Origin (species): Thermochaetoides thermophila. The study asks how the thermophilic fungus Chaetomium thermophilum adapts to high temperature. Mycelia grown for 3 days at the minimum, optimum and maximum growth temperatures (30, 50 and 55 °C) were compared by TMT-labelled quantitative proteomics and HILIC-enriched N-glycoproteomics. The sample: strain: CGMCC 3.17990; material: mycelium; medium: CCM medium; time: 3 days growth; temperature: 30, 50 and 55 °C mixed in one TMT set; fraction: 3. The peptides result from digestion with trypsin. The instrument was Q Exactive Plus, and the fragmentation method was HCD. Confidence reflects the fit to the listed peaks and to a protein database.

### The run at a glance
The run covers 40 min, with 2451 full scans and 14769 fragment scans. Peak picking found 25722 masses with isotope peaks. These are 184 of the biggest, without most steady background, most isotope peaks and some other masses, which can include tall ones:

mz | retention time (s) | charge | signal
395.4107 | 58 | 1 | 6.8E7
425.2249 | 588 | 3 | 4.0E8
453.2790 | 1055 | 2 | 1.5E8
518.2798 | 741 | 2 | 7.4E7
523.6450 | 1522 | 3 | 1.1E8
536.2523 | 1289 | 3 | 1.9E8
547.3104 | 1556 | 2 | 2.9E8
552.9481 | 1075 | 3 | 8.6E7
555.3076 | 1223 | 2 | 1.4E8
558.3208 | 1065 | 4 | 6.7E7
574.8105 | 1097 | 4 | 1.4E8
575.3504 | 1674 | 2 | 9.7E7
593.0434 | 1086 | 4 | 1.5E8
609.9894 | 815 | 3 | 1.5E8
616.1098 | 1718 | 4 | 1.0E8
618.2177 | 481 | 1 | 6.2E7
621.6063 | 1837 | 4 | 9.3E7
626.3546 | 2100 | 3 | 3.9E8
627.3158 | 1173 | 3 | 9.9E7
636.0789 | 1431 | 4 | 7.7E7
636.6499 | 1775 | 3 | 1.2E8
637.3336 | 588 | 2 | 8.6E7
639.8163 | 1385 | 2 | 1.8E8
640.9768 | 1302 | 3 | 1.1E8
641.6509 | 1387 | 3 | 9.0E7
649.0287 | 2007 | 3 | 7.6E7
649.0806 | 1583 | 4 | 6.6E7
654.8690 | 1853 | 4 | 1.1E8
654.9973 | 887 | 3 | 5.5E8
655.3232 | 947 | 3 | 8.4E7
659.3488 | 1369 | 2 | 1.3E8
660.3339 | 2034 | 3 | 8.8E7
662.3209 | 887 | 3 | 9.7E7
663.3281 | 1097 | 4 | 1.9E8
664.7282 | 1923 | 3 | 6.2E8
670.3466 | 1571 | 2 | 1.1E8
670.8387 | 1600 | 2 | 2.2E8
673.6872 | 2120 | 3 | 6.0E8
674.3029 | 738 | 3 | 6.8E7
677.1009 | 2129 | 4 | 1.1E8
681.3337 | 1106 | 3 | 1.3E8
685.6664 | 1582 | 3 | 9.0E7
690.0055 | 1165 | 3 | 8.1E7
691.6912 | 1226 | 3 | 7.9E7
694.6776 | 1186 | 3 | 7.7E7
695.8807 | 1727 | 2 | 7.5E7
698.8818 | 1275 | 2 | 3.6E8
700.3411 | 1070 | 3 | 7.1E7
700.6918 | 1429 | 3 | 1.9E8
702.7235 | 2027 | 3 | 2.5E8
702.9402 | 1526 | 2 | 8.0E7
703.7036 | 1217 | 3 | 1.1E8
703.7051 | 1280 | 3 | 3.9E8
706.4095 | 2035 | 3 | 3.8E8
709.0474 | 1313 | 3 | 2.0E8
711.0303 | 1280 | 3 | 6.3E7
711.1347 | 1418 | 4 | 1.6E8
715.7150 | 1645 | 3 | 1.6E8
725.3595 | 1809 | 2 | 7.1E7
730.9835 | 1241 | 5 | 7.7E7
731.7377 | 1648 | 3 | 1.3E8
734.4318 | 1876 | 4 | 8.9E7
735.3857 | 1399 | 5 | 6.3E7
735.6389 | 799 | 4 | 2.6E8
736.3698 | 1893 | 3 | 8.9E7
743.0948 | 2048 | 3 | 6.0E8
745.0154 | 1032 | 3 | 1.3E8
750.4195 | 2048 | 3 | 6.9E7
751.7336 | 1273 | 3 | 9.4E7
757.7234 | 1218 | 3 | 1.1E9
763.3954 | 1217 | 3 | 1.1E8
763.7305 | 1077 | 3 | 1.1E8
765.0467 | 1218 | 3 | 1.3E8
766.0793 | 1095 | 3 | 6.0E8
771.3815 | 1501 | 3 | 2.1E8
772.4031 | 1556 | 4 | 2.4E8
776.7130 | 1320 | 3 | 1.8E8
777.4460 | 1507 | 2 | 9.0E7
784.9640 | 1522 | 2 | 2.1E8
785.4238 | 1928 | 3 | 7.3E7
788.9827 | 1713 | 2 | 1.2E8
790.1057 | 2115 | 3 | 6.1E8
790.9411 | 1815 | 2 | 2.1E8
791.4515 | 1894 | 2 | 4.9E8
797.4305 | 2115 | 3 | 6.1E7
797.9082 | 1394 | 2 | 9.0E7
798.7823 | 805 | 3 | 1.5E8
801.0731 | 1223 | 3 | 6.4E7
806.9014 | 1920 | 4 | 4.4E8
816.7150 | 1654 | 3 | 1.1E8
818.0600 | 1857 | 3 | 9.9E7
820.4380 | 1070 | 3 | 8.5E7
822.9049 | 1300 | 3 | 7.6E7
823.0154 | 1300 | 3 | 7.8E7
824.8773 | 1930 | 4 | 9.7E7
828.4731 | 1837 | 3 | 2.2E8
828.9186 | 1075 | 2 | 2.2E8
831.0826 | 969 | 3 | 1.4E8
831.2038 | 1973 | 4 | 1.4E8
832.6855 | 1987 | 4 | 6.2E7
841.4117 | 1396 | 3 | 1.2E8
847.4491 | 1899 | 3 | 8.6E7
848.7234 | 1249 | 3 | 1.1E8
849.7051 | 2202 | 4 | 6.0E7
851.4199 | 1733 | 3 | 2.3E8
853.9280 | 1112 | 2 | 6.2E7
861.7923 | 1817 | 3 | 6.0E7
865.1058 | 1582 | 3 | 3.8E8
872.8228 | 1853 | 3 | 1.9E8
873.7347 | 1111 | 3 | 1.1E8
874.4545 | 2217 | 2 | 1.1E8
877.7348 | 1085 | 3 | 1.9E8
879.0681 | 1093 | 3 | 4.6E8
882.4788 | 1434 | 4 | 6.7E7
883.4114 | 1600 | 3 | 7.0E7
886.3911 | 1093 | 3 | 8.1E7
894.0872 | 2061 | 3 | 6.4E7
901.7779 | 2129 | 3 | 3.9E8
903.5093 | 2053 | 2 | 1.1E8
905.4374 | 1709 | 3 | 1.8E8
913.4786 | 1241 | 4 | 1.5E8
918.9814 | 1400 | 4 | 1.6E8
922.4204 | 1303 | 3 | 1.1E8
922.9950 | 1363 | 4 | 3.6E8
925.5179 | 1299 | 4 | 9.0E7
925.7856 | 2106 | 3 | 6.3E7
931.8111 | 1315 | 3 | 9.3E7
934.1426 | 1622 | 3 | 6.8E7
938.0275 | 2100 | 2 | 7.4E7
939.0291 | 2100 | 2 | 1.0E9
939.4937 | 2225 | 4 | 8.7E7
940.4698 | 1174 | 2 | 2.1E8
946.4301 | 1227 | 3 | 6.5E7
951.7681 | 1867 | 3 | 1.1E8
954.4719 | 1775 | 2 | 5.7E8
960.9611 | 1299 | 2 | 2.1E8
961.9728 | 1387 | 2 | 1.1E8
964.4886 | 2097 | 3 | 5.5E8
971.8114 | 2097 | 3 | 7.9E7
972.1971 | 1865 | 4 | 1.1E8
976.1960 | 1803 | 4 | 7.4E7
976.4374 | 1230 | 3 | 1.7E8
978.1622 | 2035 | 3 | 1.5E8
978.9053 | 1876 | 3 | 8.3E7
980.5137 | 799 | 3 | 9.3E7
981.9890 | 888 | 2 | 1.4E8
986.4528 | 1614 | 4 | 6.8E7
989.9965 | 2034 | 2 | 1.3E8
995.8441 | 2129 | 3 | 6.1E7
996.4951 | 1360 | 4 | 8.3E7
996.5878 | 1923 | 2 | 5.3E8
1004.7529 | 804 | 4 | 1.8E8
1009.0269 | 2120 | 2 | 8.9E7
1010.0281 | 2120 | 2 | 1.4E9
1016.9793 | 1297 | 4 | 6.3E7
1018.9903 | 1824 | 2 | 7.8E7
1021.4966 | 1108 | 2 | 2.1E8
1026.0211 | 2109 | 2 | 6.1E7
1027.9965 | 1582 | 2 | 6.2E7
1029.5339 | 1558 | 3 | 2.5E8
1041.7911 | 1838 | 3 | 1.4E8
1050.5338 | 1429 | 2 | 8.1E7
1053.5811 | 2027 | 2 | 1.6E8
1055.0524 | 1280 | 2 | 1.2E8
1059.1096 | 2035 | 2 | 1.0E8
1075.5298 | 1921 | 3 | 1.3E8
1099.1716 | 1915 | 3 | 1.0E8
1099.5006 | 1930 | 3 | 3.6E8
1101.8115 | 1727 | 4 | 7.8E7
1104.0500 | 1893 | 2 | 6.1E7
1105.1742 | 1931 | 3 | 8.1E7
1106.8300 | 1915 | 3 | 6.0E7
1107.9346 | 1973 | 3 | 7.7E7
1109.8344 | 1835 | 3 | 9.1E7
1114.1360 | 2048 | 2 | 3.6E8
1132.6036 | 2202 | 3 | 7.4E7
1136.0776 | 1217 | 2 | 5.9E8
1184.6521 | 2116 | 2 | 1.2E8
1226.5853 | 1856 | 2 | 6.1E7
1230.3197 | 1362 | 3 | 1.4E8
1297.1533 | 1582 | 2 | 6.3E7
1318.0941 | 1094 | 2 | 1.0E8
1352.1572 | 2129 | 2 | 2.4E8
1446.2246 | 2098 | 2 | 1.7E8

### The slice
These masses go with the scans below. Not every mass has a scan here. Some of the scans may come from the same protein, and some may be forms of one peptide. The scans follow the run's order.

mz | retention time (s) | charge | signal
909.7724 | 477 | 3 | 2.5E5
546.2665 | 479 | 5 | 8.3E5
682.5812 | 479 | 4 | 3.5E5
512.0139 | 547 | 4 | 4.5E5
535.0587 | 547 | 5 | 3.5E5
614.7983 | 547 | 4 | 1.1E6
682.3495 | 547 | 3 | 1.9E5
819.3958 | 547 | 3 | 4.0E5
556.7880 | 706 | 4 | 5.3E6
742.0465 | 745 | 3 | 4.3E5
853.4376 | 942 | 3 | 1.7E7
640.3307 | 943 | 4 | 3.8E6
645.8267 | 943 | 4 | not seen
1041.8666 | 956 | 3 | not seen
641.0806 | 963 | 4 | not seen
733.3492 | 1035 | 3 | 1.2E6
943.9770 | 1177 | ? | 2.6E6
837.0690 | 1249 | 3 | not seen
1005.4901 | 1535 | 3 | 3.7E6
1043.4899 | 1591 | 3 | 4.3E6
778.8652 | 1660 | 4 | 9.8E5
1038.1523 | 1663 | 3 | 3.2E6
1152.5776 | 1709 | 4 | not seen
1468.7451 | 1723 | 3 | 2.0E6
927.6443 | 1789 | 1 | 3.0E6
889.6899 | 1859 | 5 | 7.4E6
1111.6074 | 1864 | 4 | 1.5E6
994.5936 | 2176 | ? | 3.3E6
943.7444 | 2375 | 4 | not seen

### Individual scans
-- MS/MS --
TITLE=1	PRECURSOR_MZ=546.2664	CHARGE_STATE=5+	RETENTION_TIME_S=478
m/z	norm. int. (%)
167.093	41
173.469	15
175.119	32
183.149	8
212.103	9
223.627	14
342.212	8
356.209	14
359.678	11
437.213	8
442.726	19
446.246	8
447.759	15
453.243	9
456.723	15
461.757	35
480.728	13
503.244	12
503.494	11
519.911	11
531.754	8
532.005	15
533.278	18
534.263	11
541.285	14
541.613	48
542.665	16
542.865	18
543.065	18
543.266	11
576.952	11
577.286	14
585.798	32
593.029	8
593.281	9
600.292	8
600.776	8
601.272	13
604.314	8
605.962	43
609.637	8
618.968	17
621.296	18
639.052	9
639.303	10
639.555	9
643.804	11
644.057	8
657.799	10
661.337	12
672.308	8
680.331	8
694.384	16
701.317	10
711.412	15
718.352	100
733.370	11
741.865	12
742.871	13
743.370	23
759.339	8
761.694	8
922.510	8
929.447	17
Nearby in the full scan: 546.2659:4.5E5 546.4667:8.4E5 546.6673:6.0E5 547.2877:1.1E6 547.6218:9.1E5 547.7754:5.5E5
Annotation:
- 175.119: y1
- 223.627: y3²⁺
- 437.213: y8²⁺
- 480.728: y9²⁺
- 585.798: y11²⁺
- 576.952: y16³⁺
- 605.962: y17³⁺
- 446.246: b2
- 533.278: b3
- 604.314: b4
- 661.337: b5
- 718.352: b6
- 456.723: b7²⁺
- 600.776: b10²⁺
- 657.799: b11²⁺
- 701.317: b12²⁺
- 519.911: b13³⁺
- 618.968: b16³⁺
- 680.331: b18³⁺
- 543.266: y4-H2O
- 600.292: y5-H2O
- 601.272: y5-NH3
- 672.308: y6-NH3
- 759.339: y7-NH3
- 577.286: y11-NH3²⁺
- 542.665: parent-H2O⁵⁺
- 542.865: parent-NH3⁵⁺
- 543.065: parent-NH3⁵⁺+i
Candidate peptides:
* (tmt)-ESSAGGH(cam)SSNNSRPISPSAGDRDR	high, 90%

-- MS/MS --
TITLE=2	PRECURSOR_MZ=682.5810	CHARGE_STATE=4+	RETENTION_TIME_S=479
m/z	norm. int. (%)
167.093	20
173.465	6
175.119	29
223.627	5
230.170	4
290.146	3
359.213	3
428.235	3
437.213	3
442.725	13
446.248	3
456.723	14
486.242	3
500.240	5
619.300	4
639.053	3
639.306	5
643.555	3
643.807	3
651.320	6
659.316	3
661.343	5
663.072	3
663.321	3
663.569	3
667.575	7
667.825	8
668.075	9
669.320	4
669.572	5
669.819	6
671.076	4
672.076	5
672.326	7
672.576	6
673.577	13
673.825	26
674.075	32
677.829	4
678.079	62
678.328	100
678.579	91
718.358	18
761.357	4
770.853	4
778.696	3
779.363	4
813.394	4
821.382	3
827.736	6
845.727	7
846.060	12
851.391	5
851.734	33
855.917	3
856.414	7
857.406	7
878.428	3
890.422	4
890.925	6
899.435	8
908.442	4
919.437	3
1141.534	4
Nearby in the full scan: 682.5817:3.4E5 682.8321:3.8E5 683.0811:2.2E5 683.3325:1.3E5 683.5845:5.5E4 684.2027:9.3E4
Same neutral mass as scan 1, at another charge and at about the same time. Recurring here: scan 1's b2, b5, b6, b7²⁺, y1, y3²⁺ and y8²⁺.
Annotation:
- 175.119: y1
- 290.146: y2
- 223.627: y3²⁺
- 437.213: y8²⁺
- 908.442: y17²⁺
- 359.213: b1
- 446.248: b2
- 661.343: b5
- 718.358: b6
- 456.723: b7²⁺
- 500.240: b8²⁺
- 779.363: b13²⁺
- 651.320: b17³⁺
- 1141.534: b21²⁺
- 761.357: b21³⁺
- 813.394: b22³⁺
- 851.734: b23³⁺
- 855.917: y16-H2O²⁺
- 856.414: y16-NH3²⁺
- 899.435: y17-H2O²⁺
- 428.235: b2-H2O
- 770.853: b13-NH3²⁺
- 919.437: b16-NH3²⁺
- 678.079: parent-H2O⁴⁺
- 678.328: parent-NH3⁴⁺
- 230.170: tag ion
- 678.579: parent-NH3⁴⁺+i
Candidate peptides:
* (tmt)-ESSAGGH(cam)SSNNSRPISPSAGDRDR	moderate, 70%

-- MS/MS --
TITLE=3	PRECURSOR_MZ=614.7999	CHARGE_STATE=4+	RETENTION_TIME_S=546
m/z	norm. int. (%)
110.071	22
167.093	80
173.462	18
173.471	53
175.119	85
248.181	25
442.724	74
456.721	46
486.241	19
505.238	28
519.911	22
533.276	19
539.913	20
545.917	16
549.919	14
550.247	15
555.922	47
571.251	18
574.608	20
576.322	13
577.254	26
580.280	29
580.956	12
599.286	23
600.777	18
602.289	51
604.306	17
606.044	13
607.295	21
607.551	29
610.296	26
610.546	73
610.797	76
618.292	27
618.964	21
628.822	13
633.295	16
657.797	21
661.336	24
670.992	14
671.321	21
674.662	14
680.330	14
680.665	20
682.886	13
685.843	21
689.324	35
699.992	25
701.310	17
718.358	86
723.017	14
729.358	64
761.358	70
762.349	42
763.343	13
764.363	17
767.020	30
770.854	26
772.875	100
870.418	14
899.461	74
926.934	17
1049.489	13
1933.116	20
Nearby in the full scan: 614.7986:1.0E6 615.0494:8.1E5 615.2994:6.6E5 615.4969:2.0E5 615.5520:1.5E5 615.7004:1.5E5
Relative to scan 1, this peptide measures about 271.13 Da lighter. Recurring here: that scan's b7²⁺, b10²⁺, b11²⁺, b12²⁺, b13³⁺, b16³⁺, b18³⁺ and y1.
Annotation:
- 175.119: y1
- 505.238: y5
- 602.289: y6
- 689.324: y7
- 899.461: y9
- 628.822: y12²⁺
- 685.843: y13²⁺
- 729.358: y14²⁺
- 772.875: y15²⁺
- 580.280: y16³⁺
- 599.286: y17³⁺
- 926.934: y18²⁺
- 618.292: y18³⁺
- 1049.489: y21²⁺
- 699.992: y21³⁺
- 533.276: b3
- 661.336: b5
- 718.358: b6
- 456.721: b7²⁺
- 600.777: b10²⁺
- 657.797: b11²⁺
- 701.310: b12²⁺
- 519.911: b13³⁺
- 618.964: b16³⁺
- 680.330: b18³⁺
- 723.017: b20³⁺
- 761.358: b21³⁺
- 764.363: y15-NH3²⁺
- 770.854: b13-NH3²⁺
- 610.296: parent-H2O⁴⁺
- 610.546: parent-NH3⁴⁺
- 110.071: imm. H
- 610.797: parent-NH3⁴⁺+i
- 680.665: b18³⁺+i
Candidate peptides:
* (tmt)-ESSAGGH(cam)SSNNSRPISPSAGDR	high, 90%

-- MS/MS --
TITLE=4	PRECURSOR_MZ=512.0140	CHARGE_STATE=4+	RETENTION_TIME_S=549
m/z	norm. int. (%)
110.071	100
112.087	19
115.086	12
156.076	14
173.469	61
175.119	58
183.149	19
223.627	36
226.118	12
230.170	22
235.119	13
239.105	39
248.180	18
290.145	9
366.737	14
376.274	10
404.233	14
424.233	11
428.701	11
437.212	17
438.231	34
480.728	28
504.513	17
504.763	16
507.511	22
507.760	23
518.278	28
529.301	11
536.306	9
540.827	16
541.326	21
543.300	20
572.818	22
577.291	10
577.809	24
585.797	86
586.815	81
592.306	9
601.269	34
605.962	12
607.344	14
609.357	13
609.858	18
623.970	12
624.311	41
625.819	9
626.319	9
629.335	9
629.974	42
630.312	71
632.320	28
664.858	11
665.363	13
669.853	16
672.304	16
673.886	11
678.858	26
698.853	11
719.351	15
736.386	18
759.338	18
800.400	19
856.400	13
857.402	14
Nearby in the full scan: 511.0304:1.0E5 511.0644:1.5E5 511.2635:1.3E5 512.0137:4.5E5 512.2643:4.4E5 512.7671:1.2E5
Compared with scan 1, the neutral mass is about 682.27 Da lighter. Recurring here: that scan's y1, y3²⁺, y8²⁺, y9²⁺ and y11²⁺.
Annotation:
- 175.119: y1
- 290.145: y2
- 223.627: y3²⁺
- 437.212: y8²⁺
- 480.728: y9²⁺
- 585.797: y11²⁺
- 404.233: b2
- 518.278: b3
- 632.320: b4
- 719.351: b5
- 438.231: b6²⁺
- 543.300: b8²⁺
- 586.815: b9²⁺
- 678.858: b11²⁺
- 800.400: b14²⁺
- 624.311: b16³⁺
- 601.269: y5-NH3
- 672.304: y6-NH3
- 759.338: y7-NH3
- 428.701: y8-NH3²⁺
- 698.853: y13-NH3²⁺
- 577.809: b9-H2O²⁺
- 669.853: b11-H2O²⁺
- 507.511: parent-H2O⁴⁺
- 507.760: parent-NH3⁴⁺
- 112.087: imm. R-NH3
- 230.170: tag ion
Candidate peptides:
* (tmt)-SSNNSRPISPSAGDRDR	very high, 99%

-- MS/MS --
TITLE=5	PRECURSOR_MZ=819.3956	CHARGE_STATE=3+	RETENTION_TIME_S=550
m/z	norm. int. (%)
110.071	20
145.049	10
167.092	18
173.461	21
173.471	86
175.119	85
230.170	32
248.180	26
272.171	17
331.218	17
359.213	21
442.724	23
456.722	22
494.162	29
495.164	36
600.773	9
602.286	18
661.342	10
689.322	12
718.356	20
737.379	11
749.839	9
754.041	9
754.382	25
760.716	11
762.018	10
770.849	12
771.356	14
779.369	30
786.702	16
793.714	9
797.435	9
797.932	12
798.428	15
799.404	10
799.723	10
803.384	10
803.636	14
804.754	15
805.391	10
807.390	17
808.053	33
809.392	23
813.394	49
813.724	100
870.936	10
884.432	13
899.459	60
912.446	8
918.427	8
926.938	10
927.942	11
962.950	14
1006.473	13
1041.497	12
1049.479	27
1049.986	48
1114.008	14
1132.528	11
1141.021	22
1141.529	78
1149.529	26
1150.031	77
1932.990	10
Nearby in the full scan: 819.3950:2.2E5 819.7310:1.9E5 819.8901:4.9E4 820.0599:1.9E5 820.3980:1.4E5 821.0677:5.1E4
Annotation:
- 175.119: y1
- 602.286: y6
- 689.322: y7
- 899.459: y9
- 926.938: y18²⁺
- 1049.479: y21²⁺
- 359.213: b1
- 661.342: b5
- 718.356: b6
- 912.446: b7
- 456.722: b7²⁺
- 600.773: b10²⁺
- 779.369: b13²⁺
- 884.432: b15²⁺
- 927.942: b16²⁺
- 1141.529: b21²⁺
- 918.427: y18-NH3²⁺
- 770.849: b13-NH3²⁺
- 1132.528: b21-H2O²⁺
- 331.218: a1
- 813.394: parent-H2O³⁺
- 813.724: parent-NH3³⁺
- 110.071: imm. H
- 230.170: tag ion
- 771.356: b13-NH3²⁺+i
- 1049.986: y21²⁺+i
Candidate peptides:
* (tmt)-ESSAGGH(cam)SSNNSRPISPSAGDR	low, 40%

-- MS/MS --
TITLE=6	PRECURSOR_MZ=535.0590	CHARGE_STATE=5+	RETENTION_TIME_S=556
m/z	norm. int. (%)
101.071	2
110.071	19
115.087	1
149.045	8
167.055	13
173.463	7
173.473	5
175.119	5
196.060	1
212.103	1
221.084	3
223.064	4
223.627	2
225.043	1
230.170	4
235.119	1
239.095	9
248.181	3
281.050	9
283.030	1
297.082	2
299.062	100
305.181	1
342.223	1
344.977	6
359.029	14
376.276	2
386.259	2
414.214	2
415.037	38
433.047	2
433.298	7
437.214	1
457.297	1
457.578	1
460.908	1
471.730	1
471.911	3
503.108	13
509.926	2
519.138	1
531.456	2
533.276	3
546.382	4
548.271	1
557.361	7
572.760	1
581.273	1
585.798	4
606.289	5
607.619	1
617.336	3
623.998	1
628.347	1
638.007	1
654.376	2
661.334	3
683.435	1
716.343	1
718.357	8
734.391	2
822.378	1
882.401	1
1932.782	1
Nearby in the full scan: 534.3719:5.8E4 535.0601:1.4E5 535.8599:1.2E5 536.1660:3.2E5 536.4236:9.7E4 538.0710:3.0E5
Against scan 1, this peptide measures about 56.04 Da lighter. Shared peaks include scan 1's b3, b5, b6, y1, y3²⁺, y8²⁺ and y11²⁺. Moved by the same mass, divided by the ion's charge: that scan's b10²⁺ to 572.760.
Annotation:
- 175.119: y1
- 223.627: y3²⁺
- 437.214: y8²⁺
- 585.798: y11²⁺
- 471.911: y13³⁺
- 509.926: y14³⁺
- 548.271: y15³⁺
- 606.289: y17³⁺
- 533.276: b3
- 661.334: b5
- 718.357: b6
- 471.730: b8²⁺
- 572.760: b10²⁺
- 531.456: parent-H2O⁵⁺
- 110.071: imm. H
- 230.170: tag ion
Candidate peptides:
* (tmt)-ESSAGGHSSN(deam)NSRPISPSAGDRDR	moderate, 75%
* (tmt)-ESSAGGHSSNN(deam)SRPISPSAGDRDR	very low, 10%
* (tmt)-ESSAGGHSSNNSRPISPSAGDRDR selected as M+1	very low, 10%

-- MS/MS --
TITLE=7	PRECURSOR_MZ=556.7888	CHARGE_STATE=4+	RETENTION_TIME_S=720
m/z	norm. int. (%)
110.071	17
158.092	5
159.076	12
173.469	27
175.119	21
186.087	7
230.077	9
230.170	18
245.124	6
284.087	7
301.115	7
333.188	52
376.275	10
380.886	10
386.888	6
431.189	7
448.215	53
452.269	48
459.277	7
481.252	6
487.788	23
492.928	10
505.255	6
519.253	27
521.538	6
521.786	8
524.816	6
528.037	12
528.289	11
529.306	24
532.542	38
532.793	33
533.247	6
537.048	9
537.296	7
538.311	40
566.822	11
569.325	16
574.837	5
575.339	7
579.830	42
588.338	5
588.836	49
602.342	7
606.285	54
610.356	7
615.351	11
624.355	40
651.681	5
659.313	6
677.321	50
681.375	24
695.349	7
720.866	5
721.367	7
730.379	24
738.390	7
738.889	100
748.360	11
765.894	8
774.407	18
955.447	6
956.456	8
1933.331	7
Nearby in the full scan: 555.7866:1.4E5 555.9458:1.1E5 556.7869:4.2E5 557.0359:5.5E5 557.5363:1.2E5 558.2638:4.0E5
Annotation:
- 175.119: y1
- 333.188: y3
- 448.215: y4
- 519.253: y5
- 606.285: y6
- 677.321: y7
- 748.360: y8
- 452.269: b4²⁺
- 487.788: b5²⁺
- 538.311: b6²⁺
- 588.836: b7²⁺
- 624.355: b8²⁺
- 681.375: b9²⁺
- 738.889: b10²⁺
- 774.407: b11²⁺
- 158.092: y1-NH3
- 245.124: y2-NH3
- 431.189: y4-NH3
- 659.313: y7-H2O
- 529.306: b6-H2O²⁺
- 579.830: b7-H2O²⁺
- 615.351: b8-H2O²⁺
- 730.379: b10-NH3²⁺
- 765.894: b11-NH3²⁺
- 159.076: internal AS
- 186.087: internal AN
- 230.077: internal ND
- 301.115: internal AND
- 230.170: tag ion
Candidate peptides:
* (tmt)-NK(tmt)SDATTANDAASAN(deam)ASR	very high, 99%

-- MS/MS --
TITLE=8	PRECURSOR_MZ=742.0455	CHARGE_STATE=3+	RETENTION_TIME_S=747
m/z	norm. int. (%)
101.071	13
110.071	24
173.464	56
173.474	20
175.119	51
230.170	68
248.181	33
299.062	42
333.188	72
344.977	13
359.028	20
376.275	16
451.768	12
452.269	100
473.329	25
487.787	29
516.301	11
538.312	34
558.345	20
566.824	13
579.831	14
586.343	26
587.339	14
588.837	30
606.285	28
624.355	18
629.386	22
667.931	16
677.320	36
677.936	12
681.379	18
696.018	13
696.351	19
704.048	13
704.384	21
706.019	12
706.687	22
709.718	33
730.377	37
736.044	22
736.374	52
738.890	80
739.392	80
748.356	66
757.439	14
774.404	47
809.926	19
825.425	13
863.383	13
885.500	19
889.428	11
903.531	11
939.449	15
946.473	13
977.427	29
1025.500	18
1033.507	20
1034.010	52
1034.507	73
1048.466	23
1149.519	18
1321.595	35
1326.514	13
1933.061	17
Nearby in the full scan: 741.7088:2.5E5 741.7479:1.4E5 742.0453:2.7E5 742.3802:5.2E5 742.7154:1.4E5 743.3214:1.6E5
Same neutral mass as scan 7, in a different charge state and at about the same time. The peaks in common include that scan's b9²⁺, b10²⁺, b11²⁺, y1, y3, y6, y7 and y8.
Annotation:
- 175.119: y1
- 333.188: y3
- 606.285: y6
- 677.320: y7
- 748.356: y8
- 863.383: y9
- 977.427: y10
- 1048.466: y11
- 1149.519: y12
- 1321.595: y14
- 903.531: b4
- 452.269: b4²⁺
- 487.787: b5²⁺
- 538.312: b6²⁺
- 588.837: b7²⁺
- 624.355: b8²⁺
- 681.379: b9²⁺
- 738.890: b10²⁺
- 774.404: b11²⁺
- 809.926: b12²⁺
- 946.473: b15²⁺
- 1025.500: b17²⁺
- 579.831: b7-H2O²⁺
- 730.377: b10-NH3²⁺
- 736.044: parent-H2O³⁺
- 736.374: parent-NH3³⁺
- 230.170: tag ion
- 739.392: b10²⁺+i
Candidate peptides:
* (tmt)-NK(tmt)SDATTANDAASAN(deam)ASR	very high, 98%

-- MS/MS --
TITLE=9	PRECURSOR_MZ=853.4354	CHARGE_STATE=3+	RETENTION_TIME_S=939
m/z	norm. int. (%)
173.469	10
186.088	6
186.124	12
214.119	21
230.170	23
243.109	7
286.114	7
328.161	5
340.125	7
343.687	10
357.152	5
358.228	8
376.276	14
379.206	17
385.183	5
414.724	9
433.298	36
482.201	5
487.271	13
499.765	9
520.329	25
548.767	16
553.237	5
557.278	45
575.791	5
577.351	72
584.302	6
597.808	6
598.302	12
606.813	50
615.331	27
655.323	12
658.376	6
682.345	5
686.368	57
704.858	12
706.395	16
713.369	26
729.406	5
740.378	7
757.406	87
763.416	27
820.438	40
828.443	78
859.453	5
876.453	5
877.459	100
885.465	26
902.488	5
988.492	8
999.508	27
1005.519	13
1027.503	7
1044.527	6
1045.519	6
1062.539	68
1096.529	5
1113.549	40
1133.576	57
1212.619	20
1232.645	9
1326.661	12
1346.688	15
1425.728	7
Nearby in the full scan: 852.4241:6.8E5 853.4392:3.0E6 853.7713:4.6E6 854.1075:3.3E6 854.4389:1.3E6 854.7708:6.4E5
Annotation:
- 376.276: y1
- 433.298: y2
- 520.329: y3
- 577.351: y4
- 706.395: y5
- 763.416: y6
- 820.438: y7
- 877.459: y8
- 1005.519: y9
- 1062.539: y10
- 1133.576: y11
- 1232.645: y12
- 1346.688: y13
- 358.228: b1
- 487.271: b2
- 615.331: b3
- 686.368: b4
- 757.406: b5
- 828.443: b6
- 885.465: b7
- 999.508: b8
- 1113.549: b9
- 1212.619: b10
- 1326.661: b11
- 1425.728: b12
- 859.453: y8-H2O
- 988.492: y9-NH3
- 1044.527: y10-H2O
- 1045.519: y10-NH3
- 598.302: b3-NH3
- 740.378: b5-NH3
- 1096.529: b9-NH3
- 658.376: a4
- 729.406: a5
- 186.088: internal GQ
- 186.124: internal NV-CO
- 214.119: internal NV
- 243.109: internal AGN
- 286.114: internal GNN
- 328.161: internal NNV
- 357.152: internal AGNN
- 385.183: internal GNNV
- 230.170: tag ion
Candidate peptides:
* (tmt)-QEQAAAGNNVNVAGQGGGEGSGK(tmt)	very high, 99%

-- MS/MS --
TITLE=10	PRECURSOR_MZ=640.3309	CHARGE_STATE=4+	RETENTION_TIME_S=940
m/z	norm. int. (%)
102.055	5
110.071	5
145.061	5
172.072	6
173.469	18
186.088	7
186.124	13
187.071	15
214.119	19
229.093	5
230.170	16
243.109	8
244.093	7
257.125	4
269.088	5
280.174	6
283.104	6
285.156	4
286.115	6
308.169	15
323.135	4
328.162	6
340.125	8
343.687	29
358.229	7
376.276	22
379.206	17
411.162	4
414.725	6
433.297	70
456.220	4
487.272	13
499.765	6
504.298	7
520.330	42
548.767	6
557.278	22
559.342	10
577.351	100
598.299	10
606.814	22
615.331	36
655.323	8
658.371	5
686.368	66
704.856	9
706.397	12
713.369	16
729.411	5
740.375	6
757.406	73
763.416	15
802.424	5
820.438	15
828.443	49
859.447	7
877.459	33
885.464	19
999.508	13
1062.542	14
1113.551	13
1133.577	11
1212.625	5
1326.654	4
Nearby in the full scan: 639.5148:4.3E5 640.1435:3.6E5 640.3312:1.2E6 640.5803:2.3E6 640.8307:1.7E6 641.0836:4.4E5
The same neutral mass as scan 9, in a different charge state and at about the same time. Shared peaks include scan 9's y3, y4, y5, y6, y7, y8, y10 and y11.
Annotation:
- 376.276: y1
- 433.297: y2
- 520.330: y3
- 577.351: y4
- 706.397: y5
- 763.416: y6
- 820.438: y7
- 877.459: y8
- 1062.542: y10
- 1133.577: y11
- 358.229: b1
- 487.272: b2
- 615.331: b3
- 686.368: b4
- 757.406: b5
- 828.443: b6
- 885.464: b7
- 999.508: b8
- 1113.551: b9
- 1212.625: b10
- 1326.654: b11
- 559.342: y4-H2O
- 280.174: y4-H2O²⁺
- 802.424: y7-H2O
- 859.447: y8-H2O
- 598.299: b3-NH3
- 740.375: b5-NH3
- 658.371: a4
- 729.411: a5
- 145.061: internal GS
- 172.072: internal GN
- 186.088: internal GQ
- 186.124: internal NV-CO
- 187.071: internal GE
- 214.119: internal NV
- 229.093: internal NN
- 243.109: internal AGN
- 244.093: internal GGE
- 257.125: internal AGQ
- 285.156: internal NVA
- 286.115: internal GNN
- 328.162: internal NNV
- 102.055: imm. E
- 230.170: tag ion
Candidate peptides:
* (tmt)-QEQAAAGNNVNVAGQGGGEGSGK(tmt)	very high, 99%

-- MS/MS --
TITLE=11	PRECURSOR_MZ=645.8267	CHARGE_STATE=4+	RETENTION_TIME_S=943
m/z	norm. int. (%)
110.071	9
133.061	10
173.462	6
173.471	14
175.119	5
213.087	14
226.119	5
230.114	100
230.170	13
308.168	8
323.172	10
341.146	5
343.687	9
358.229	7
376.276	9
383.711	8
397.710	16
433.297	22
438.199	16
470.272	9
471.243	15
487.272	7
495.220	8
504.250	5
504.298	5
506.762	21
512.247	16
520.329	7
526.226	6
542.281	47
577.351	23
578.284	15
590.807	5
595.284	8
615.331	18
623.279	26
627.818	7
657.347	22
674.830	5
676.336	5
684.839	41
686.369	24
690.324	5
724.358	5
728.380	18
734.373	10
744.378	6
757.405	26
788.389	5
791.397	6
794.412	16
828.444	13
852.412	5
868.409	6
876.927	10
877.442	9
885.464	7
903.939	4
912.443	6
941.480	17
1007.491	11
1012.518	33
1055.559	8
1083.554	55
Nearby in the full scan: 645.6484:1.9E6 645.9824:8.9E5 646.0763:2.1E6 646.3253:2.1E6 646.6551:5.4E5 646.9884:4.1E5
Against scan 10, this peptide measures about 21.98 Da heavier. Recurring here: that scan's b4, b5, b6, b7, y1, y2, y3 and y4. Moved by the same mass: that scan's y5 to 728.380.
Annotation:
- 376.276: y1
- 433.297: y2
- 520.329: y3
- 577.351: y4
- 728.380: y5
- 578.284: y11²⁺
- 627.818: y12²⁺
- 684.839: y13²⁺
- 734.373: y14²⁺
- 791.397: y15²⁺
- 876.927: y17²⁺
- 912.443: y18²⁺
- 358.229: b1
- 487.272: b2
- 615.331: b3
- 686.369: b4
- 757.405: b5
- 828.444: b6
- 885.464: b7
- 868.409: y17-NH3²⁺
- 903.939: y18-NH3²⁺
- 230.170: tag ion
Candidate peptides:
* (tmt)-QEQAAAGNNVNVAGQGGGEGSGK(tmt) plus a sodium ion in place of a proton (+21.982 Da), site not determined	high, 90%

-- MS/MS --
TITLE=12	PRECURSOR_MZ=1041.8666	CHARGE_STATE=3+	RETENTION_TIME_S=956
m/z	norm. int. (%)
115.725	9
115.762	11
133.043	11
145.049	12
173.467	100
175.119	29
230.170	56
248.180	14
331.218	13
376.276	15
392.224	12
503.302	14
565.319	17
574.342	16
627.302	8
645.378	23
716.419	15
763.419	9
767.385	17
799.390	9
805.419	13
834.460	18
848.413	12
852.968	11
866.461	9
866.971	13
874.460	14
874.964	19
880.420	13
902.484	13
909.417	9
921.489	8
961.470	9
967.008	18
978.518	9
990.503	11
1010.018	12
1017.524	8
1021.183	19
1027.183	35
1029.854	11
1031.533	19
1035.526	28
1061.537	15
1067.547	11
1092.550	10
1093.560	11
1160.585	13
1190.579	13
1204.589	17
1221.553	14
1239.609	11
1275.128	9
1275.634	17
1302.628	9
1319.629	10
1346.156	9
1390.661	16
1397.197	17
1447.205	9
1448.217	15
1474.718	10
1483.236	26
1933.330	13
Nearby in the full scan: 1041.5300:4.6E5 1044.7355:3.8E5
Annotation:
- 175.119: y1
- 805.419: y9
- 990.503: y11
- 1061.537: y12
- 1190.579: y13
- 1319.629: y14
- 1390.661: y15
- 874.460: y16²⁺
- 1160.585: y21²⁺
- 1239.609: y23²⁺
- 1275.128: y24²⁺
- 331.218: b1
- 503.302: b3
- 574.342: b4
- 645.378: b5
- 716.419: b6
- 1031.533: b9
- 866.971: b13²⁺
- 902.484: b14²⁺
- 967.008: b15²⁺
- 1346.156: b24²⁺
- 1474.718: b27²⁺
- 1035.526: parent-H2O³⁺
- 230.170: tag ion
- 874.964: y16²⁺+i
- 1275.634: y24²⁺+i
Candidate peptides:
* (tmt)-TTAAAASNNNTEK(tmt)AEEANAGTSAGSGIR selected as M+1	very high, 99%

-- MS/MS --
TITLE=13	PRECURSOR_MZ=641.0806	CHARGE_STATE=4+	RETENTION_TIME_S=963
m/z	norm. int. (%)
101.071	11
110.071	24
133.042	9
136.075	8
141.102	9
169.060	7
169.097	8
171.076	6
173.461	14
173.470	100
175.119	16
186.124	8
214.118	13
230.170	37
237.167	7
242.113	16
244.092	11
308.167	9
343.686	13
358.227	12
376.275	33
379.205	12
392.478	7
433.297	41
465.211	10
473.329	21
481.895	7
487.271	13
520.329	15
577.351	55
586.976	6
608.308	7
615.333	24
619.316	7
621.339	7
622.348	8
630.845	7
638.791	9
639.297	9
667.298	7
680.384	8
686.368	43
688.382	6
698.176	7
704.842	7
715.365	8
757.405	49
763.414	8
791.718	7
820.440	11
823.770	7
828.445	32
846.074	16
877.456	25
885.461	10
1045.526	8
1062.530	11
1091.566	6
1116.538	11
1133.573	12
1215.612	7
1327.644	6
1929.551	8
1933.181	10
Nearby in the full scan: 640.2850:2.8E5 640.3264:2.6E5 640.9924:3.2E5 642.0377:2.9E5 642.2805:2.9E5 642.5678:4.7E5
Annotation:
- 376.275: y1
- 433.297: y2
- 520.329: y3
- 577.351: y4
- 763.414: y6
- 820.440: y7
- 877.456: y8
- 1062.530: y10
- 1133.573: y11
- 358.227: b1
- 487.271: b2
- 615.333: b3
- 686.368: b4
- 757.405: b5
- 828.445: b6
- 885.461: b7
- 1327.644: b11
- 688.382: y5-H2O
- 1116.538: y11-NH3
- 1215.612: y12-NH3
- 608.308: y12-NH3²⁺
- 186.124: internal VN-CO
- 214.118: internal VN
- 244.092: internal GGE
- 101.071: imm. Q
- 230.170: tag ion
Candidate peptides:
* (tmt)-QEQAAAGNN(deam)VNVAGQGGGEGSGK(tmt) selected as M+2	very low, 30%
* (tmt)-QEQAAAGNNVN(deam)VAGQGGGEGSGK(tmt) selected as M+2	very low, 25%
* (tmt)-QEQAAAGN(deam)NVNVAGQGGGEGSGK(tmt) selected as M+2	very low, 20%
* (tmt)-QEQAAAGNNVNVAGQGGGEGSGK(tmt) selected as M+3	very low, 10%
The 1 Da shift has two readings: isotope or deamidation.

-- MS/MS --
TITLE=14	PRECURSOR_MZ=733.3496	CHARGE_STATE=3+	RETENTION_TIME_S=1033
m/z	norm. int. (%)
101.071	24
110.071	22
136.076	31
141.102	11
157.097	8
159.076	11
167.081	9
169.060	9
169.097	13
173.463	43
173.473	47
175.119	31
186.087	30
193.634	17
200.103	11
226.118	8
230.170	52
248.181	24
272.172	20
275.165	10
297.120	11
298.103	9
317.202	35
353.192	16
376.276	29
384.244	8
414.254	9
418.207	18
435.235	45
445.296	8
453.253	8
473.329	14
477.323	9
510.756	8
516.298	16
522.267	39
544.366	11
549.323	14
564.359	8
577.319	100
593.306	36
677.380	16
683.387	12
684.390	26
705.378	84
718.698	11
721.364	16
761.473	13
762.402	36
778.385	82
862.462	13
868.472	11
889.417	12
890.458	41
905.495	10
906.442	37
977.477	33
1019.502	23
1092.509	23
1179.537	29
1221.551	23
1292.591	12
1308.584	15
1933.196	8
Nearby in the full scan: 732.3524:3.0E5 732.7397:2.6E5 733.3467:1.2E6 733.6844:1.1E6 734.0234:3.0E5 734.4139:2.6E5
Annotation:
- 175.119: y1
- 435.235: y3
- 522.267: y4
- 593.306: y5
- 721.364: y6
- 778.385: y7
- 906.442: y8
- 977.477: y9
- 1092.509: y10
- 1179.537: y11
- 1308.584: y12
- 317.202: b1
- 414.254: b2
- 577.319: b3
- 705.378: b4
- 762.402: b5
- 890.458: b6
- 1019.502: b7
- 1221.551: b9
- 1292.591: b10
- 418.207: y3-NH3
- 889.417: y8-NH3
- 549.323: a3
- 677.380: a4
- 862.462: a6
- 159.076: internal AS
- 186.087: internal QG
- 200.103: internal AQ
- 101.071: imm. Q
- 136.076: imm. Y
- 230.170: tag ion
Candidate peptides:
* (tmt)-SPYQGQESDAQGQASPYR	very high, 99%

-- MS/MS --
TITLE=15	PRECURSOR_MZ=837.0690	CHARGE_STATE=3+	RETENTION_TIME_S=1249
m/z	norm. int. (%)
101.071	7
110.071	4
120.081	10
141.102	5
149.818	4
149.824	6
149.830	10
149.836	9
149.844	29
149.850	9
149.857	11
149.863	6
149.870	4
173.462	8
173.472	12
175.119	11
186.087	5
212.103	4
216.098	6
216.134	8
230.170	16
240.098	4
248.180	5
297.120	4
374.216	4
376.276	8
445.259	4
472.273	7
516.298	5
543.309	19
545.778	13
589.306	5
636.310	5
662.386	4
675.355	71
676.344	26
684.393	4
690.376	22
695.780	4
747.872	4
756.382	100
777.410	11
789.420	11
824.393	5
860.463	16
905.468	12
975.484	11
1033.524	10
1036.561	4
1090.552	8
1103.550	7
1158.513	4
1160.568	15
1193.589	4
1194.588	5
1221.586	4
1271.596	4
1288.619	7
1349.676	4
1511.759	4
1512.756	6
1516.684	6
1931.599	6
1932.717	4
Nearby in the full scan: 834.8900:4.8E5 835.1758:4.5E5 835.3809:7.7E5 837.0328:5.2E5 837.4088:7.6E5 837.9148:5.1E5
Annotation:
- 175.119: y1
- 374.216: y3
- 589.306: y5
- 676.344: y6
- 789.420: y7
- 860.463: y8
- 975.484: y9
- 1103.550: y10
- 1160.568: y11
- 1288.619: y12
- 472.273: b2
- 543.309: b3
- 690.376: b4
- 777.410: b5
- 905.468: b6
- 1033.524: b7
- 1090.552: b8
- 1221.586: b9
- 1271.596: y12-NH3
- 636.310: y12-NH3²⁺
- 662.386: a4
- 1193.589: a9
- 101.071: imm. Q
- 120.081: imm. F
- 230.170: tag ion
- 1194.588: a9+i
Candidate peptides:
* (tmt)-NQAFSQQGMQGQDALSSQAQR	very high, 99%

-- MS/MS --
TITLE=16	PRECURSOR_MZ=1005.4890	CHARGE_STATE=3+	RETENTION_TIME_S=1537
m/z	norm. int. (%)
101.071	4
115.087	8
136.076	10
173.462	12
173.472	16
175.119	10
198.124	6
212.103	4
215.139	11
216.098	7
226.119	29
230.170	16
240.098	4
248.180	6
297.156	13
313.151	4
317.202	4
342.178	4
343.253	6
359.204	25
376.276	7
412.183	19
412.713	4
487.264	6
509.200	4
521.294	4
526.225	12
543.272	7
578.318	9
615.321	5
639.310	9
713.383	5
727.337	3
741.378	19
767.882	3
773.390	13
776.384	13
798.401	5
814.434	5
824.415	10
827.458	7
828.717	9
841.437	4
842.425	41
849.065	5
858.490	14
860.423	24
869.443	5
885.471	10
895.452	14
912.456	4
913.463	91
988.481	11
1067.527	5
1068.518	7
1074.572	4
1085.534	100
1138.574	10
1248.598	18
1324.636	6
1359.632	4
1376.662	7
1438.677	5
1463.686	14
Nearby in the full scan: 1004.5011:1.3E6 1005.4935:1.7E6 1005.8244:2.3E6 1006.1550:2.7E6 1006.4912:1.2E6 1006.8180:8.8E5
Annotation:
- 175.119: y1
- 359.204: y3
- 487.264: y4
- 615.321: y5
- 773.390: y7
- 860.423: y8
- 988.481: y9
- 1085.534: y10
- 543.272: y10²⁺
- 1248.598: y11
- 1376.662: y12
- 1463.686: y13
- 317.202: b1
- 521.294: b3
- 578.318: b4
- 741.378: b5
- 842.425: b6
- 913.463: b7
- 1138.574: b9
- 1324.636: b11
- 1438.677: b12
- 342.178: y3-NH3
- 1067.527: y10-H2O
- 1068.518: y10-NH3
- 1359.632: y12-NH3
- 824.415: b6-H2O
- 895.452: b7-H2O
- 713.383: a5
- 814.434: a6
- 885.471: a7
- 198.124: internal PQ-CO
- 216.098: internal SQ
- 226.119: internal PQ
- 297.156: internal APQ
- 313.151: internal PQS
- 412.183: internal PQAD
- 526.225: internal PQADN
- 639.310: internal PQADNL
- 101.071: imm. Q
- 136.076: imm. Y
- 230.170: tag ion
Candidate peptides:
* (tmt)-SFGGYTAPQADNLSQYPQSGTQQPSR	very high, 99%

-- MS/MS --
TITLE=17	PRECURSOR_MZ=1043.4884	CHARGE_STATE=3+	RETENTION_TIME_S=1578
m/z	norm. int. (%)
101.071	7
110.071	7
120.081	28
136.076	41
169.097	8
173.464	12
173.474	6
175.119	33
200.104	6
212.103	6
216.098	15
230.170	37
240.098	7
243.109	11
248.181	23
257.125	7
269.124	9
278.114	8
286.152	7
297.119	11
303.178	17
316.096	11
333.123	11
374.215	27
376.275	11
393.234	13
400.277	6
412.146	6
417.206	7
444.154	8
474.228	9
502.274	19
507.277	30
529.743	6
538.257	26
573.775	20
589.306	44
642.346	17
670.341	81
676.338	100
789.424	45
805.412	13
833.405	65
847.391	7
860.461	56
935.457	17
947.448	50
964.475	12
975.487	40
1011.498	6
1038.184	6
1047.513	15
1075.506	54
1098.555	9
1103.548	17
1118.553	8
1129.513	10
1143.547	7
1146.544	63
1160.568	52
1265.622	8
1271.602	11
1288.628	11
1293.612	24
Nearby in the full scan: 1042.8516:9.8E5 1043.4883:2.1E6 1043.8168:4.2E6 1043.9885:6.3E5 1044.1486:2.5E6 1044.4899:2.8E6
Relative to scan 15, the neutral mass is about 619.26 Da heavier. Recurring here: scan 15's y5, y6, y7, y8, y9, y10, y11 and y12.
Annotation:
- 175.119: y1
- 303.178: y2
- 374.215: y3
- 502.274: y4
- 589.306: y5
- 676.338: y6
- 789.424: y7
- 860.461: y8
- 975.487: y9
- 1103.548: y10
- 1160.568: y11
- 1288.628: y12
- 393.234: b1
- 507.277: b2
- 670.341: b3
- 833.405: b4
- 947.448: b5
- 1075.506: b6
- 1146.544: b7
- 1293.612: b8
- 286.152: y2-NH3
- 1143.547: y11-NH3
- 1271.602: y12-NH3
- 1129.513: b7-NH3
- 642.346: a3
- 805.412: a4
- 1047.513: a6
- 1118.553: a7
- 1265.622: a8
- 200.104: internal QA
- 216.098: internal SQ
- 243.109: internal NQ
- 257.125: internal QQ
- 278.114: internal NY
- 333.123: internal QGM(ox)
- 101.071: imm. Q
- 120.081: imm. F
- 136.076: imm. Y
- 230.170: tag ion
Candidate peptides:
* (tmt)-YNYYNQAFSQQGM(ox)QGQDALSSQAQR	very high, 99%

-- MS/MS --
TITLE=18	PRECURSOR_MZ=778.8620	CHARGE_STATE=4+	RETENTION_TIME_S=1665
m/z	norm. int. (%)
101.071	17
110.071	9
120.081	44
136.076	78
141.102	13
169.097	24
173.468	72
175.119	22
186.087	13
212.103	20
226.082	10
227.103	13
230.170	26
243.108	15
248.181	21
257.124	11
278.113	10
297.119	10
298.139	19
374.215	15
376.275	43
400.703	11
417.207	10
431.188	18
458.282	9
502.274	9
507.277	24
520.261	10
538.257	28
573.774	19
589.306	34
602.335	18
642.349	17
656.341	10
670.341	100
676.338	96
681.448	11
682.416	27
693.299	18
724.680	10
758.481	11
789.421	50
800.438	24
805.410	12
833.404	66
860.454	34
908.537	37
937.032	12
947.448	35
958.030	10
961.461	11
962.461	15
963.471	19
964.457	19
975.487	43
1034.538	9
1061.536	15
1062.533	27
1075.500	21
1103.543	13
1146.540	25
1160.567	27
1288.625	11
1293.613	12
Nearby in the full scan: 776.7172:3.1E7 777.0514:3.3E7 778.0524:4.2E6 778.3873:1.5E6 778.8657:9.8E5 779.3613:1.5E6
Compared with scan 17, the neutral mass is about 16.02 Da lighter. Shared peaks include that scan's y5, y6, y7, y8, y9, y10, y11 and y12.
Annotation:
- 175.119: y1
- 374.215: y3
- 502.274: y4
- 589.306: y5
- 676.338: y6
- 789.421: y7
- 860.454: y8
- 975.487: y9
- 1103.543: y10
- 1160.567: y11
- 1288.625: y12
- 507.277: b2
- 670.341: b3
- 833.404: b4
- 947.448: b5
- 1075.500: b6
- 1146.540: b7
- 1293.613: b8
- 642.349: a3
- 805.410: a4
- 186.087: internal QG
- 243.108: internal NQ
- 257.124: internal QQ
- 278.113: internal NY
- 101.071: imm. Q
- 120.081: imm. F
- 136.076: imm. Y
- 230.170: tag ion
Candidate peptides:
* (tmt)-YNYYNQAFSQQGMQGQDALSSQAQR	very high, 99%

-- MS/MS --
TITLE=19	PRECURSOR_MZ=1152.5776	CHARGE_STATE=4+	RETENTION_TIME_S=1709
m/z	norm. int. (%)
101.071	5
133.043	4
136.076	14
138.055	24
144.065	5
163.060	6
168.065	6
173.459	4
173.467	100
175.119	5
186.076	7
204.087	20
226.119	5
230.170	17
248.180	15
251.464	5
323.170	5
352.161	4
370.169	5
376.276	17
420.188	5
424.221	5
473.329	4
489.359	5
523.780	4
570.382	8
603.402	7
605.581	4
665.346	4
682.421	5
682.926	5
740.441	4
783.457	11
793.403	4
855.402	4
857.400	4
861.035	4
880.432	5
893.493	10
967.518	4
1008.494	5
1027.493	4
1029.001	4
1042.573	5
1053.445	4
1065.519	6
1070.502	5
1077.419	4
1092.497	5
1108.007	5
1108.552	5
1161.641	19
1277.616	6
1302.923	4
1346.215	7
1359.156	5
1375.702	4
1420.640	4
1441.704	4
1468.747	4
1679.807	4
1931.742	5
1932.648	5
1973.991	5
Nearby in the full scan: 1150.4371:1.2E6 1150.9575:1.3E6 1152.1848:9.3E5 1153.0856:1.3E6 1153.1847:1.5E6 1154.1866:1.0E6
Annotation: none
Candidate peptides: no confident match

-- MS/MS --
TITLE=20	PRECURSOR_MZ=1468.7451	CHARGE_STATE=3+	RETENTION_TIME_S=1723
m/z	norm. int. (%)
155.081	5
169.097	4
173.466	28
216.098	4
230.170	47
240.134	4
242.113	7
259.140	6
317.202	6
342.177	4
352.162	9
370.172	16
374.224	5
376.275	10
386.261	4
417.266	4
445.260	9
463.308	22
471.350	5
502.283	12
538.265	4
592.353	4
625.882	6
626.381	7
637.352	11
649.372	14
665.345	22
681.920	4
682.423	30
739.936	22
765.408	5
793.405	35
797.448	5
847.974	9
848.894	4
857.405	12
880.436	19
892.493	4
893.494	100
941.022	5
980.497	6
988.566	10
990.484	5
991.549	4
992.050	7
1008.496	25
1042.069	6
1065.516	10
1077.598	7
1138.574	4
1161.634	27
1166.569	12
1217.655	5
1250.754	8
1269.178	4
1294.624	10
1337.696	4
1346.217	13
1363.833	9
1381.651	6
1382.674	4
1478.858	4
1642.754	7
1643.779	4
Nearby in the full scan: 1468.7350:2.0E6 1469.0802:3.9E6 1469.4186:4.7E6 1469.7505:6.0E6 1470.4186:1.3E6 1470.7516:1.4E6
Annotation:
- 376.275: y1
- 463.308: y2
- 592.353: y3
- 649.372: y4
- 893.494: y6
- 1250.754: y7
- 625.882: y7²⁺
- 1363.833: y8
- 682.423: y8²⁺
- 1478.858: y9
- 739.936: y9²⁺
- 797.448: y10²⁺
- 847.974: y11²⁺
- 941.022: y13²⁺
- 991.549: y14²⁺
- 1042.069: y15²⁺
- 1077.598: y16²⁺
- 1161.634: y18²⁺
- 1269.178: y20²⁺
- 1346.217: y22²⁺
- 317.202: b1
- 374.224: b2
- 445.260: b3
- 502.283: b4
- 665.345: b5
- 793.405: b6
- 880.436: b7
- 1008.496: b8
- 1065.516: b9
- 1166.569: b10
- 1294.624: b11
- 1381.651: b12
- 1642.754: b14
- 1337.696: y22-NH3²⁺
- 990.484: b8-H2O
- 417.266: a3
- 637.352: a5
- 765.408: a6
- 980.497: a8
- 1138.574: a10
- 155.081: internal PG
- 169.097: internal AP
- 216.098: internal QS
- 240.134: internal PAA
- 242.113: internal PGS
- 370.172: internal PGSQ
- 471.350: internal LK(tmt)
- 538.265: internal PGSQPA
- 230.170: tag ion
- 626.381: y7²⁺+i
- 992.050: y14²⁺+i
Candidate peptides:
* (tmt)-SGAGYQSQGTQSFNAPGSQPAATTSVTDDLK(tmt)PFGESK(tmt)	very high, 99%

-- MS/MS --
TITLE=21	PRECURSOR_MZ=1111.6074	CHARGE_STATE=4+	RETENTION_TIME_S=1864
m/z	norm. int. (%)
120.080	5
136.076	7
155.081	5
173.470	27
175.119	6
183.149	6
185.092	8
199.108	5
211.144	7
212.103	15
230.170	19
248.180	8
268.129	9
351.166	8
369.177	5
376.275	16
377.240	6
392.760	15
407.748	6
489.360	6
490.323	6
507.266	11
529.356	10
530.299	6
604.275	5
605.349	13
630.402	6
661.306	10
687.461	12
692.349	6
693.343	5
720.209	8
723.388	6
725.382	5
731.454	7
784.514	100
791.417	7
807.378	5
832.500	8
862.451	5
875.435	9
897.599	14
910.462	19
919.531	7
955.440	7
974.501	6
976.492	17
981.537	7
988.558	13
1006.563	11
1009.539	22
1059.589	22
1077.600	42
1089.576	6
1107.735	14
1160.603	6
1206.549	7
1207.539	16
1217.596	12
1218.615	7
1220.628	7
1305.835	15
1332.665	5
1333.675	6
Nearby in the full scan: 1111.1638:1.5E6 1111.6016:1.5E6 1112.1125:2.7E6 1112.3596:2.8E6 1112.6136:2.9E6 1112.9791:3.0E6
Annotation:
- 376.275: y1
- 489.360: y2
- 687.461: y4
- 784.514: y5
- 392.760: y5²⁺
- 897.599: y6
- 1107.735: y8
- 1305.835: y10
- 529.356: b3
- 630.402: b4
- 731.454: b5
- 832.500: b6
- 919.531: b7
- 1006.563: b8
- 1077.600: b9
- 988.558: b8-H2O
- 1059.589: b9-H2O
- 183.149: internal PI-CO
- 185.092: internal PS
- 199.108: internal TP
- 211.144: internal PI
- 230.170: tag ion
Candidate peptides:
* (tmt)-SLVTTTSSAPSTTAATPSNSALTTTTTTQQPTPILPPTLK(tmt)	high, 90%

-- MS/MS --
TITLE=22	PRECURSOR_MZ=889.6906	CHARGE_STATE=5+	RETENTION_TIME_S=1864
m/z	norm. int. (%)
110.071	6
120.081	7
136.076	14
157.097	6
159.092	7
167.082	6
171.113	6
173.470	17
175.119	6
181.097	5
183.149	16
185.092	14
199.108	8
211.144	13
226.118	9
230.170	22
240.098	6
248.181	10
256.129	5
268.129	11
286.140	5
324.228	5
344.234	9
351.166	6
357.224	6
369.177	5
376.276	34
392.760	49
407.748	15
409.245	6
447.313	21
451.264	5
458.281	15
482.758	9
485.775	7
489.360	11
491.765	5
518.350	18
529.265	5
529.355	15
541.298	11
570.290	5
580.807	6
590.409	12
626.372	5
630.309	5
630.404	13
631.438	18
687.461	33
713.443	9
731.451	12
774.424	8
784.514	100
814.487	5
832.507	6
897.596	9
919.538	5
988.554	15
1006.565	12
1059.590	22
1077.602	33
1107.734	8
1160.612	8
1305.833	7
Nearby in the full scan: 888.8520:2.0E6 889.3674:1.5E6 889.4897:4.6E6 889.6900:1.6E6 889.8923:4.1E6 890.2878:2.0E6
Annotation:
- 376.276: y1
- 489.360: y2
- 590.409: y3
- 687.461: y4
- 344.234: y4²⁺
- 784.514: y5
- 392.760: y5²⁺
- 897.596: y6
- 1107.734: y8
- 1305.833: y10
- 529.355: b3
- 630.404: b4
- 731.451: b5
- 832.507: b6
- 919.538: b7
- 1006.565: b8
- 1077.602: b9
- 713.443: b5-H2O
- 814.487: b6-H2O
- 988.554: b8-H2O
- 1059.590: b9-H2O
- 157.097: internal PS-CO
- 167.082: internal PS-H2O
- 171.113: internal TP-CO
- 181.097: internal TP-H2O
- 183.149: internal PI-CO
- 185.092: internal PS
- 199.108: internal TP
- 211.144: internal PI
- 226.118: internal QP
- 256.129: internal SAP
- 268.129: internal PST-H2O
- 286.140: internal PST
- 324.228: internal PIL
- 409.245: internal PTPI
- 529.265: internal PSTTAA
- 570.290: internal PSNSAL
- 230.170: tag ion
Candidate peptides:
* (tmt)-SLVTTTSSAPSTTAATPSNSALTTTTTTQQPTPILPPTLK(tmt) selected as M+1	moderate, 75%
* (tmt)-SLVTTTSSAPSTTAATPSN(deam)SALTTTTTTQQPTPILPPTLK(tmt)	very low, 10%
The 1 Da shift has two readings: isotope or deamidation.

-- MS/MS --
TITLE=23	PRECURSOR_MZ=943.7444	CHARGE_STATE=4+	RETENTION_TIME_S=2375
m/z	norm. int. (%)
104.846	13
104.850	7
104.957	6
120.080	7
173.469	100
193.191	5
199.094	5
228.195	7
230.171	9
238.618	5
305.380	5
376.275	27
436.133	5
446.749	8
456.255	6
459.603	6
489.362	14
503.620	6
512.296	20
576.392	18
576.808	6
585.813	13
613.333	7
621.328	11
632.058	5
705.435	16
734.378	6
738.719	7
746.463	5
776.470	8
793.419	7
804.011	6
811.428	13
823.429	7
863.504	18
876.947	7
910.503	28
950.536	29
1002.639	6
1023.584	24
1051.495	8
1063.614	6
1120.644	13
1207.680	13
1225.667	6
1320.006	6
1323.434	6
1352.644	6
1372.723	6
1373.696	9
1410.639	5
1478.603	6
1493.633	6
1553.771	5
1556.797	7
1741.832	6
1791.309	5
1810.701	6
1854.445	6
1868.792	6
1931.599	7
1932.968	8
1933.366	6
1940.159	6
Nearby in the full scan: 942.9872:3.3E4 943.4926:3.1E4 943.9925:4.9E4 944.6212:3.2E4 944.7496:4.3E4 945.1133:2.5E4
Annotation: none
Candidate peptides: unidentified

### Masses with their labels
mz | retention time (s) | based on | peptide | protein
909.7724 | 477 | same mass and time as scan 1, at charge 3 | (tmt)-ESSAGGH(cam)SSNNSRPISPSAGDRDR | Putative GTP binding protein (G0RZ49)
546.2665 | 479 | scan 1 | (tmt)-ESSAGGH(cam)SSNNSRPISPSAGDRDR | Putative GTP binding protein (G0RZ49)
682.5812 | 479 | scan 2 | (tmt)-ESSAGGH(cam)SSNNSRPISPSAGDRDR (uncertain) | Putative GTP binding protein (G0RZ49), if the peptide is right
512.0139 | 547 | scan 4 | (tmt)-SSNNSRPISPSAGDRDR | Putative GTP binding protein (G0RZ49)
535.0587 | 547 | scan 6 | (tmt)-ESSAGGHSSN(deam)NSRPISPSAGDRDR (modification uncertain) | Putative GTP binding protein (G0RZ49)
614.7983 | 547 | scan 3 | (tmt)-ESSAGGH(cam)SSNNSRPISPSAGDR | Putative GTP binding protein (G0RZ49)
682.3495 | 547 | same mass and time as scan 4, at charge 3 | (tmt)-SSNNSRPISPSAGDRDR | Putative GTP binding protein (G0RZ49)
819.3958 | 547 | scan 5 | (tmt)-ESSAGGH(cam)SSNNSRPISPSAGDR (only a guess) | Putative GTP binding protein (G0RZ49), if the peptide is right
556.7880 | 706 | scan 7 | (tmt)-NK(tmt)SDATTANDAASAN(deam)ASR | RNA polymerase II degradation factor 1 (G0S6P4)
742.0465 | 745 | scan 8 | (tmt)-NK(tmt)SDATTANDAASAN(deam)ASR | RNA polymerase II degradation factor 1 (G0S6P4)
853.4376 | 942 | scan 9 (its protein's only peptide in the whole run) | (tmt)-QEQAAAGNNVNVAGQGGGEGSGK(tmt) | GTP-binding protein (G0S584) (rests on one peptide)
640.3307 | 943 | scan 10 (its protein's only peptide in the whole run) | (tmt)-QEQAAAGNNVNVAGQGGGEGSGK(tmt) | GTP-binding protein (G0S584) (rests on one peptide)
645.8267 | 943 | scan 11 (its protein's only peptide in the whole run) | (tmt)-QEQAAAGNNVNVAGQGGGEGSGK(tmt) and a sodium ion in place of a proton (+21.982 Da), position not fixed by the fragments | GTP-binding protein (G0S584) (rests on one peptide)
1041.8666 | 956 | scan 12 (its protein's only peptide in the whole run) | (tmt)-TTAAAASNNNTEK(tmt)AEEANAGTSAGSGIR selected as M+1 | Uncharacterized protein (G0SBI6) (rests on one peptide)
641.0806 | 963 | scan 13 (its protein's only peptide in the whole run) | (tmt)-QEQAAAGNN(deam)VNVAGQGGGEGSGK(tmt) selected as M+2 (uncertain) | GTP-binding protein (G0S584) (rests on one peptide)
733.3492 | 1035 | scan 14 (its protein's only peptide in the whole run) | (tmt)-SPYQGQESDAQGQASPYR | Threonine aldolase-like protein (G0SCA9) (rests on one peptide)
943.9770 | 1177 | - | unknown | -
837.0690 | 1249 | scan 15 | (tmt)-NQAFSQQGMQGQDALSSQAQR | RNA polymerase II degradation factor 1 (G0S6P4)
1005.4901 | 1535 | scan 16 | (tmt)-SFGGYTAPQADNLSQYPQSGTQQPSR | RNA polymerase II degradation factor 1 (G0S6P4)
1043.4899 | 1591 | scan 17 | (tmt)-YNYYNQAFSQQGM(ox)QGQDALSSQAQR | RNA polymerase II degradation factor 1 (G0S6P4)
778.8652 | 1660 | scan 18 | (tmt)-YNYYNQAFSQQGMQGQDALSSQAQR | RNA polymerase II degradation factor 1 (G0S6P4)
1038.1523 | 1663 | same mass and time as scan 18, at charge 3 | (tmt)-YNYYNQAFSQQGMQGQDALSSQAQR | RNA polymerase II degradation factor 1 (G0S6P4)
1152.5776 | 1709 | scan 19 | unknown | -
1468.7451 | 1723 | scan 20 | (tmt)-SGAGYQSQGTQSFNAPGSQPAATTSVTDDLK(tmt)PFGESK(tmt) | RNA polymerase II degradation factor 1 (G0S6P4)
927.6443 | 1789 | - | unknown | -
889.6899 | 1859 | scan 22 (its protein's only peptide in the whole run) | (tmt)-SLVTTTSSAPSTTAATPSNSALTTTTTTQQPTPILPPTLK(tmt) selected as M+1 (uncertain) | Peroxisomal membrane protein PEX14 (G0RY02) (rests on one peptide)
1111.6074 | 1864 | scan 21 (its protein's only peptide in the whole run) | (tmt)-SLVTTTSSAPSTTAATPSNSALTTTTTTQQPTPILPPTLK(tmt) | Peroxisomal membrane protein PEX14 (G0RY02) (rests on one peptide)
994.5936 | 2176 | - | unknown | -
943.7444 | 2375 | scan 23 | unknown | -

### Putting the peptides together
- Scans 1, 3, 4 and 6: 3 peptides of Putative GTP binding protein (CTHT_0001700, G0RZ49, Chaetomium thermophilum). These scans cover residues 306-329 of its 343 residues. Scans 2 and 5 may belong here too.
- Scans 7, 8, 15, 16, 17, 18 and 20: 5 peptides of RNA polymerase II degradation factor 1 (CTHT_0035110, G0S6P4, Chaetomium thermophilum). These scans cover residues 127-144, 623-673 and 812-848 of its 955 residues.